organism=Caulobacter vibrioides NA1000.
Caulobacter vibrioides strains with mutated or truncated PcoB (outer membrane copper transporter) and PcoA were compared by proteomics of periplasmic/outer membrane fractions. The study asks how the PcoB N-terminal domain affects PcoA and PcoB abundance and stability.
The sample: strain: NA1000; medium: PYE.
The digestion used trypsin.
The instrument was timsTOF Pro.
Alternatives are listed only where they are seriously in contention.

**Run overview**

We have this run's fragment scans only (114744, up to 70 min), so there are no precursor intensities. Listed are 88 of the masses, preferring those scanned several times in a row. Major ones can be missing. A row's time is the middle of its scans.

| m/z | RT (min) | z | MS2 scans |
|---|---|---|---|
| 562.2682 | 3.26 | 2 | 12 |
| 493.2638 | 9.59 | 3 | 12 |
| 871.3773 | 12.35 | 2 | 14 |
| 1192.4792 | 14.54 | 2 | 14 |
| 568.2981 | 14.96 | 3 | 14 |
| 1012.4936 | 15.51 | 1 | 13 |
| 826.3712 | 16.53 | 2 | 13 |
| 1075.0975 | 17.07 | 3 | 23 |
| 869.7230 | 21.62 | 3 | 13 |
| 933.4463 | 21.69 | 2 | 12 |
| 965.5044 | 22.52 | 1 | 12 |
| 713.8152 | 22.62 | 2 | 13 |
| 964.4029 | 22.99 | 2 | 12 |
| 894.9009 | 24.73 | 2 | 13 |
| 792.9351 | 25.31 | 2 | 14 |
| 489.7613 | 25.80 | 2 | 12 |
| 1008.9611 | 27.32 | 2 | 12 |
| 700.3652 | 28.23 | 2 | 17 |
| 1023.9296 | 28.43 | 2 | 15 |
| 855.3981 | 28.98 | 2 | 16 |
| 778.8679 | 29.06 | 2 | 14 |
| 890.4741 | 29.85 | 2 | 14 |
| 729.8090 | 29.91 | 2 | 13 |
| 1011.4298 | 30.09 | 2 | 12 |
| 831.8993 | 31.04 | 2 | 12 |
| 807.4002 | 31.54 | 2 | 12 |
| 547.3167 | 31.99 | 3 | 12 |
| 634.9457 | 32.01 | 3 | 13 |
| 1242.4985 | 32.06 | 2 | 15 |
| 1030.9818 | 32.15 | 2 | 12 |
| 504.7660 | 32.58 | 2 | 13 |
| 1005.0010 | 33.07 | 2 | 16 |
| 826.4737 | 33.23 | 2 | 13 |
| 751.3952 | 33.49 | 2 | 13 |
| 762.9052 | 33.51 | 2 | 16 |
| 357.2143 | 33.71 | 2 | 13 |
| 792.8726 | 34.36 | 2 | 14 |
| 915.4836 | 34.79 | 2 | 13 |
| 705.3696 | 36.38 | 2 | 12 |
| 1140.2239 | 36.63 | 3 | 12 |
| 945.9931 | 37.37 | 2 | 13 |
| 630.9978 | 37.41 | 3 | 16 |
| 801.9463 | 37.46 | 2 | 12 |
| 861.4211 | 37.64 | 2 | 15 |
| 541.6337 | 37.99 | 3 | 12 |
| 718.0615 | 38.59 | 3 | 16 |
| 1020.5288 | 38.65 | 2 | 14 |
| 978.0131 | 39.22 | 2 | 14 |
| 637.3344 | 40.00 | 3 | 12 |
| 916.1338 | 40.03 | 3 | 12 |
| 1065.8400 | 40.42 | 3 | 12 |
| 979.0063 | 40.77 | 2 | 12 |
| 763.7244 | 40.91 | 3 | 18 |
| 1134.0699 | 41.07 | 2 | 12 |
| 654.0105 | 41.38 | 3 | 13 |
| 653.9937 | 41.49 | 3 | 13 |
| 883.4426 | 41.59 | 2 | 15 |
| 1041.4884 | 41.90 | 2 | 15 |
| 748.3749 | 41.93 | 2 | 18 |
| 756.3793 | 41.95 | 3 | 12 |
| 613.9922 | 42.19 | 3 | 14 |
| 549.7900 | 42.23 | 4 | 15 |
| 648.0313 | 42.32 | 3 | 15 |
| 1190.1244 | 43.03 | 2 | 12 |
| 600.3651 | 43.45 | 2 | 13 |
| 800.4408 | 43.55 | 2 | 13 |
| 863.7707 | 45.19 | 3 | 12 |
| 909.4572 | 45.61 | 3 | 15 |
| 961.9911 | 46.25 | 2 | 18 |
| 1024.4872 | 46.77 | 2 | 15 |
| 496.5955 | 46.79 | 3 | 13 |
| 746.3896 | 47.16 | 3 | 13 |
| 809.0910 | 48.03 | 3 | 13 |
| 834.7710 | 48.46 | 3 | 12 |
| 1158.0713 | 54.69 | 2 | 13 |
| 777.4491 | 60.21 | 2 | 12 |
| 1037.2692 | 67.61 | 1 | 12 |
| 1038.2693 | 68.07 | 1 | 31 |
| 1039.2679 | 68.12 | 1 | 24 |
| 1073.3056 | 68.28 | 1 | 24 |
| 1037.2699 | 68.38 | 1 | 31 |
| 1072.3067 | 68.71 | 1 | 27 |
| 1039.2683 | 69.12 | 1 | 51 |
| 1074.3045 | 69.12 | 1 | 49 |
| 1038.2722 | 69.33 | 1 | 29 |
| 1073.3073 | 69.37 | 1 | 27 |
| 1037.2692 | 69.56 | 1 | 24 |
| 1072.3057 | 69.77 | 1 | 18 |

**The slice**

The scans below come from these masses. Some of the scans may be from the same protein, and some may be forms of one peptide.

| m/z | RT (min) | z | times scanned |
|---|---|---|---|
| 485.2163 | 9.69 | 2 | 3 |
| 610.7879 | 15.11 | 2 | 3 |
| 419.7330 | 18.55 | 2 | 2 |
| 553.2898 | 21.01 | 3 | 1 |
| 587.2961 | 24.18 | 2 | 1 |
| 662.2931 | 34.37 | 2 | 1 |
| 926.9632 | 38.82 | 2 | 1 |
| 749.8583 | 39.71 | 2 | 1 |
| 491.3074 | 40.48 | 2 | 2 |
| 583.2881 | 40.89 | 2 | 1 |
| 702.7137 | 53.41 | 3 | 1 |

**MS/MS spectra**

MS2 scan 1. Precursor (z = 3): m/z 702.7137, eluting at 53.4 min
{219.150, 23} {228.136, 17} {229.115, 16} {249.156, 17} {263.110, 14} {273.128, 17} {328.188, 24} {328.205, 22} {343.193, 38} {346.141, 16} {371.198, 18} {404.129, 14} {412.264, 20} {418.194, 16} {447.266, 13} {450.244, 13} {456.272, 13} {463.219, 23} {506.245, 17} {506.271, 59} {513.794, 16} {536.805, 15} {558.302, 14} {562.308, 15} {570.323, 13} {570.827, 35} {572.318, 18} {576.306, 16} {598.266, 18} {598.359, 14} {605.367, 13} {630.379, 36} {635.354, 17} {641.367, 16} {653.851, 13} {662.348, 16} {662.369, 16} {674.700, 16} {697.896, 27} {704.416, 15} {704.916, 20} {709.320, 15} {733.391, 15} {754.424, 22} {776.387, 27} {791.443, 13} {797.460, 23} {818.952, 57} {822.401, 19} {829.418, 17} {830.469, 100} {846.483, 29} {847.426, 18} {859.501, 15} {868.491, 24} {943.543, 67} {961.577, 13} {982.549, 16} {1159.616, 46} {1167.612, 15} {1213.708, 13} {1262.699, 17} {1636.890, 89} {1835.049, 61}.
Leading candidate: unidentified
Seems to contain ions of: VFDTLEAAIADLK, charge 2, m/z 703.38; its peaks: b4 (463.219), b5 (576.306), y6 (630.379), b7 (776.387), y9 (943.543), y11 (1159.616)

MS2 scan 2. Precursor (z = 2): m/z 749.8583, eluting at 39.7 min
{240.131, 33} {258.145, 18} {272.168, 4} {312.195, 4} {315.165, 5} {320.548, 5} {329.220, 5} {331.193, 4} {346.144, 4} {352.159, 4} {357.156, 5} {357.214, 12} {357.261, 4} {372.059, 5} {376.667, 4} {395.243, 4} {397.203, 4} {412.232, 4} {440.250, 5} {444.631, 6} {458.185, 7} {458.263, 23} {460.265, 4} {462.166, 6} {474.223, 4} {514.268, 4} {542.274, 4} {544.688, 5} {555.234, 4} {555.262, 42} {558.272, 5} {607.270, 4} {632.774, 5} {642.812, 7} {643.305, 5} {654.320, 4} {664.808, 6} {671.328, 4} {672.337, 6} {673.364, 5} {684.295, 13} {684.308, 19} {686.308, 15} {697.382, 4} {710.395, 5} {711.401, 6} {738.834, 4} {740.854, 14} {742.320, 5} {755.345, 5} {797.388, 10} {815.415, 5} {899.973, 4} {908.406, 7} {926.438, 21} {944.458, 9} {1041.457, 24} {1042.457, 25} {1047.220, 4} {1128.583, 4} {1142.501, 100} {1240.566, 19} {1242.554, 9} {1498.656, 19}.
Leading candidate: ASVVTDEIEC(+57.02)FTK
Confidence: 0.99
Annotated peaks: y4 (555.262), y5 (684.308), y6 (797.388), y7 (926.438), y8 (1041.457), y9 (1142.501), b3 (258.145), b4 (357.214), b5 (458.263), b8 (815.415), b9 (944.458), b3-H2O (240.131), b5-H2O (440.250), a4 (329.220), parent-H2O²⁺ (740.854), y8 13C (1042.457)

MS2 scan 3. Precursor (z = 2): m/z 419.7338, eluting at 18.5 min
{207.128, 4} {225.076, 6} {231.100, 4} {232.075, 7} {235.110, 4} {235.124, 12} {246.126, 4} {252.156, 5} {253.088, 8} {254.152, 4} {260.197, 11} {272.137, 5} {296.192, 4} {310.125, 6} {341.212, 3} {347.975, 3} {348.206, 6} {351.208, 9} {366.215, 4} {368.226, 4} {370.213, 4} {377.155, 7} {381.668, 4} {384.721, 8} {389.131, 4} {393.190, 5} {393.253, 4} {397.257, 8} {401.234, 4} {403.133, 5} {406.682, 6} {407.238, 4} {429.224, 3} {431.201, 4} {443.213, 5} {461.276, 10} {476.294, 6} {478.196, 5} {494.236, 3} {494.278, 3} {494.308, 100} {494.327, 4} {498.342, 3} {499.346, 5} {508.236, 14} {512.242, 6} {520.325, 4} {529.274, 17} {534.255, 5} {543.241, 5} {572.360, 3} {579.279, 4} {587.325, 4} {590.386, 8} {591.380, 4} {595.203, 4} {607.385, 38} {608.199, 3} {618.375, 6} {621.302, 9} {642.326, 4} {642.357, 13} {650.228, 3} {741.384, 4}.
Leading candidate: AC(+57.02)IPHLK
Confidence: 0.95
Annotated peaks: y2 (260.197), y3 (397.257), y4 (494.308), y5 (607.385), b2 (232.075), b5 (579.279), internal-IPH (348.206), internal-C(+57.02)IPH (508.236)

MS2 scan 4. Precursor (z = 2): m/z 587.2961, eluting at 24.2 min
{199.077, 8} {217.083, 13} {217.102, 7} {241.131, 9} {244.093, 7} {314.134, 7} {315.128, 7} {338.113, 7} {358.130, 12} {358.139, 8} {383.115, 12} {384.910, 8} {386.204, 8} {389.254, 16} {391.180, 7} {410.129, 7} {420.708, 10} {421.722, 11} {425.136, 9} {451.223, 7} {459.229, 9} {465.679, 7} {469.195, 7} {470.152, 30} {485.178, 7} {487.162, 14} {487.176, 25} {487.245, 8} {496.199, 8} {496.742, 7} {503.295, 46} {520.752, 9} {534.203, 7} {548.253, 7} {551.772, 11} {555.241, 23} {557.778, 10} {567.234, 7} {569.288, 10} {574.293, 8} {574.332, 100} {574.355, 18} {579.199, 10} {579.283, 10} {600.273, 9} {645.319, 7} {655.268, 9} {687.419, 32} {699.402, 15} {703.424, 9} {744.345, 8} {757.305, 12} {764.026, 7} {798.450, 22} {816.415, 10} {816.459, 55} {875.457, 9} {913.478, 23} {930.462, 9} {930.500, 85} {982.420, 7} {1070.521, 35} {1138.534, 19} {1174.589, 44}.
Leading candidate: NENELANTLR
Confidence: 0.99
Annotated peaks: y3 (389.254), y4 (503.295), y5 (574.332), y6 (687.419), y7 (816.459), y8 (930.500), b2 (244.093), b3 (358.139), b4 (487.176), b5 (600.273), y7-H2O (798.450), y8-NH3 (913.478), b4-NH3 (470.152)

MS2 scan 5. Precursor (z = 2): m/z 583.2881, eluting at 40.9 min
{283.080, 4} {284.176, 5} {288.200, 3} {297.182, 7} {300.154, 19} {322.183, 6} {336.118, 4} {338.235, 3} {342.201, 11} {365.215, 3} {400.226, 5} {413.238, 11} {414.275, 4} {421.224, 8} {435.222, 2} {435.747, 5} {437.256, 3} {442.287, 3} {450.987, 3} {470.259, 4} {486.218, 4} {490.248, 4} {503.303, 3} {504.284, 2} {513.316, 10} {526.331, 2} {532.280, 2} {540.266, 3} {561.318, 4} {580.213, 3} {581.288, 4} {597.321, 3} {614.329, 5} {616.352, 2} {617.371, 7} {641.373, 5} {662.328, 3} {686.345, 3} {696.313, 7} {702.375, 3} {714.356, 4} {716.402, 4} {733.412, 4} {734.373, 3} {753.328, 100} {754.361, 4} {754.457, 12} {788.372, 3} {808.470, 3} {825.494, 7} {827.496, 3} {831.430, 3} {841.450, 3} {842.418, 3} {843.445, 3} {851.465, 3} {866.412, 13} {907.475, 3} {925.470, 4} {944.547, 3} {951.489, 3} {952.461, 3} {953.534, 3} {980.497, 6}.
Leading candidate: ADLIGDFVC(+57.02)R
Confidence: 0.99
Annotated peaks: y4 (581.288), y5 (696.313), y6 (753.328), y7 (866.412), y8²⁺ (490.248), b3 (300.154), b4 (413.238), b5 (470.259), b8 (831.430), b7-H2O (714.356)
Likely co-fragmented peptide: DLLALQAPVAR, charge 2, m/z 583.85; its peaks: b3 (342.201), y6 (641.373), y7 (754.457), y8 (825.494)

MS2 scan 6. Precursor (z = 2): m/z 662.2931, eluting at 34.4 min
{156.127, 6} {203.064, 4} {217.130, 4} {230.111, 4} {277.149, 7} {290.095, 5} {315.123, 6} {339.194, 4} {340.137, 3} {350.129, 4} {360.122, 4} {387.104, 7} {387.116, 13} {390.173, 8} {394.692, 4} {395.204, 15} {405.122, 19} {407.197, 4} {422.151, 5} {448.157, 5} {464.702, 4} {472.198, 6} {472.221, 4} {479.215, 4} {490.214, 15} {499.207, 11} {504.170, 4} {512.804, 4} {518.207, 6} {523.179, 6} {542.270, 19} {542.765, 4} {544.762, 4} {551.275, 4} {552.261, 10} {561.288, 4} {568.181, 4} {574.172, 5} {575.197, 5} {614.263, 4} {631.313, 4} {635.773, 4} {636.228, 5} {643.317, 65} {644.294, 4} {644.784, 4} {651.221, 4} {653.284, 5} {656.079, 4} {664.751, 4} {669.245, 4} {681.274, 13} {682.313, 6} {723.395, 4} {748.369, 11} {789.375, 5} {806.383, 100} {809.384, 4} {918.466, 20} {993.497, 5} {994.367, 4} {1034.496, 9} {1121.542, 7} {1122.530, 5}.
Leading candidate: SDSDLYTFGYR
Confidence: 0.99
Annotated peaks: y3 (395.204), y4 (542.270), y5 (643.317), y6 (806.383), y8 (1034.496), y9 (1121.542), b2 (203.064), b3 (290.095), b4 (405.122), b5 (518.207), b6 (681.274), y6-H2O²⁺ (394.692), y9-H2O²⁺ (552.261), b4-H2O (387.116), a5 (490.214), parent-H2O²⁺ (653.284), internal-SDLY (479.215)

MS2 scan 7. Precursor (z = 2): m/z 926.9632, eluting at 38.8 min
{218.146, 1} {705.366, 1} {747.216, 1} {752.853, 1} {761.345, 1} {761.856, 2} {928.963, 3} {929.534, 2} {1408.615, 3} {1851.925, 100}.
Leading candidate: no reliable match

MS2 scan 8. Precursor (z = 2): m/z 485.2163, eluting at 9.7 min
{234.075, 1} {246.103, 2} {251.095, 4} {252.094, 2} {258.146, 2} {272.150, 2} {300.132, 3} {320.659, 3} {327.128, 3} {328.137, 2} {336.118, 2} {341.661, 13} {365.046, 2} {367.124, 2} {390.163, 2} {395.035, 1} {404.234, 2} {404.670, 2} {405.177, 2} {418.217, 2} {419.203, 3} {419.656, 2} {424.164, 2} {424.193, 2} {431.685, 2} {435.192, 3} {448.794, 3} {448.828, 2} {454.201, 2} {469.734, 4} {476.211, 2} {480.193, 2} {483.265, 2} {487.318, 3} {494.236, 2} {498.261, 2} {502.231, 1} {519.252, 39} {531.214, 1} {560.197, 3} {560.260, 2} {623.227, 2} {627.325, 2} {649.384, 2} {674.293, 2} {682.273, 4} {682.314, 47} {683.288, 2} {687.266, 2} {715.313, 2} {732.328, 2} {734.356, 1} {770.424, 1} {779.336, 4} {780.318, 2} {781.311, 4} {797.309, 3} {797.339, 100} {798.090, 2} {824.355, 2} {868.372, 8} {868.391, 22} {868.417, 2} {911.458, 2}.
Leading candidate: TADYTNER
Confidence: 0.99
Annotated peaks: y4 (519.252), y5 (682.314), y5²⁺ (341.661), y6 (797.339), y7 (868.372), y4-NH3 (502.231), y6-H2O (779.336), y6-NH3 (780.318), parent-H2O²⁺ (476.211)

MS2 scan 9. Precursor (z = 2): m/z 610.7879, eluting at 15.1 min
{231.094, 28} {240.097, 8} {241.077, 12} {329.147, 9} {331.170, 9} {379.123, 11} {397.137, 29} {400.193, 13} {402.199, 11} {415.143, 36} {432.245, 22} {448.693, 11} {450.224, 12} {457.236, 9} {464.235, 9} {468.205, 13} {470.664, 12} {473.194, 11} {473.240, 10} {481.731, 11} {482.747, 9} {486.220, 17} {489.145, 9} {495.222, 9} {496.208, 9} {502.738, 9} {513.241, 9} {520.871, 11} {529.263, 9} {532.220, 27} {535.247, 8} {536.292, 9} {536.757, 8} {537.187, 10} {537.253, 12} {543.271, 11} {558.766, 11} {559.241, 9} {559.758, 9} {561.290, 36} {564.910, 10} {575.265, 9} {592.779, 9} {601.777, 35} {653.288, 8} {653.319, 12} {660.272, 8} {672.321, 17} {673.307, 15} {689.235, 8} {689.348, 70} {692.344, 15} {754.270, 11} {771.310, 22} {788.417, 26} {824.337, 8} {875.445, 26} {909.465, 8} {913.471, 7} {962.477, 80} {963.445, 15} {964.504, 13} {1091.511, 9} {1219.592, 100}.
Leading candidate: EESSVQEAVDK
Confidence: 0.99
Annotated peaks: y4 (432.245), y5 (561.290), y6 (689.348), y7 (788.417), y8 (875.445), y9 (962.477), y10 (1091.511), b5 (532.220), b6 (660.272), y5-H2O (543.271), y6-NH3 (672.321), y10-H2O²⁺ (537.253), b4-H2O (415.143), b7-H2O (771.310), a2 (231.094), parent-H2O²⁺ (601.777), internal-QEA (329.147), internal-SSVQ (402.199)

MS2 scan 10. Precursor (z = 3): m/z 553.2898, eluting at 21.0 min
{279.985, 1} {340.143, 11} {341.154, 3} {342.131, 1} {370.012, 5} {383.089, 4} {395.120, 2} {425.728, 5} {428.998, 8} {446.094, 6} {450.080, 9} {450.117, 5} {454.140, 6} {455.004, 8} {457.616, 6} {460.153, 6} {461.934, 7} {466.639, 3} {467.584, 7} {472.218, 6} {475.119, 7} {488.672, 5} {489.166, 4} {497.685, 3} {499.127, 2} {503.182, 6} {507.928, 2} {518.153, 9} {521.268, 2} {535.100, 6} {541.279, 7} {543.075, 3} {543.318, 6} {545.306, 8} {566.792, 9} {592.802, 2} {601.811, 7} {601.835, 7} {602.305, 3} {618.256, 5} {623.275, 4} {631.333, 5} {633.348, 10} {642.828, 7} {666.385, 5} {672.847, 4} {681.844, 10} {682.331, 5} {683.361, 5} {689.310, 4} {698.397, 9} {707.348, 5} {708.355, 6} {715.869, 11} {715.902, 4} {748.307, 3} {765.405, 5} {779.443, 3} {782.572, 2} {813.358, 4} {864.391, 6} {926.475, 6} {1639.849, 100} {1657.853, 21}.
Leading candidate: QVEVALRPEDKDMK
Confidence: 0.90
Annotated peaks: y4 (521.268), y10²⁺ (601.811), y12²⁺ (715.869), y13²⁺ (765.405), b11²⁺ (633.348), y6-NH3 (748.307), y10-H2O²⁺ (592.802), y11-NH3²⁺ (642.828), y12-NH3²⁺ (707.348), b7-NH3 (779.443), b12-H2O²⁺ (681.844), parent (1657.853)

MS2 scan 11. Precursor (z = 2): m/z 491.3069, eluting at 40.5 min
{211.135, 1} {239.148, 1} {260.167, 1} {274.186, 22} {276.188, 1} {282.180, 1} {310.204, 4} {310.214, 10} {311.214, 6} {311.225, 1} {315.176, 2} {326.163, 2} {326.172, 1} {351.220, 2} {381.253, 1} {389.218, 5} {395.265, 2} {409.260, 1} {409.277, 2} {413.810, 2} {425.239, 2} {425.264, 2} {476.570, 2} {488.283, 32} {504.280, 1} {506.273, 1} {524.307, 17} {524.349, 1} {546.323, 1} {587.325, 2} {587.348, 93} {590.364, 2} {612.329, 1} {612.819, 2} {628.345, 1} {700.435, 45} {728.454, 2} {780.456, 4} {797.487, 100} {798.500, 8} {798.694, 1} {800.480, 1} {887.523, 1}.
Leading candidate: ALPLVVDVR
Confidence: 0.99
Annotated peaks: y2 (274.186), y3 (389.218), y4 (488.283), y5 (587.348), y6 (700.435), y7 (797.487), b3 (282.180), b4 (395.265), y7-NH3 (780.456), internal-PLV (310.214), internal-PLVV (409.277), internal-PLVVD (524.307)

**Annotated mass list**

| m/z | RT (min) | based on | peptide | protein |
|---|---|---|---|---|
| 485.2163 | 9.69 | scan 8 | TADYTNER | MarR-family transcriptional regulator (A0A0H3C601) |
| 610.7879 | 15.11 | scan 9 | EESSVQEAVDK | Short chain dehydrogenase (A0A0H3C4I2) |
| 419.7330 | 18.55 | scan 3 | AC(+57.02)IPHLK | Short chain dehydrogenase (A0A0H3C4I2) |
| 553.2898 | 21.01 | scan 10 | QVEVALRPEDKDMK | Cyclohexanone monooxygenase (A0A0H3C9A6) |
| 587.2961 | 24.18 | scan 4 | NENELANTLR | Cyclohexanone monooxygenase (A0A0H3C9A6) |
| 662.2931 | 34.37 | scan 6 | SDSDLYTFGYR | Cyclohexanone monooxygenase (A0A0H3C9A6) |
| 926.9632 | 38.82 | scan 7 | unknown | - |
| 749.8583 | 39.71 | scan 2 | ASVVTDEIEC(+57.02)FTK | Cyclohexanone monooxygenase (A0A0H3C9A6) |
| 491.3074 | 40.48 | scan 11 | ALPLVVDVR | Short chain dehydrogenase (A0A0H3C4I2) |
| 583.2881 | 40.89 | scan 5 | ADLIGDFVC(+57.02)R | Cyclohexanone monooxygenase (A0A0H3C9A6) |
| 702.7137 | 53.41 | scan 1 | unknown | - |

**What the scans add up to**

- Scans 2, 4, 5, 6 and 10: 5 peptides of Cyclohexanone monooxygenase (CCNA_01410, A0A0H3C9A6). These scans cover residues 69-79, 229-238, 323-335, 408-417 and 429-442 of its 499 residues.
- Scans 3, 9 and 11: 3 peptides of Short chain dehydrogenase (CCNA_00405, A0A0H3C4I2). These scans cover residues 63-82 and 130-136 of its 285 residues.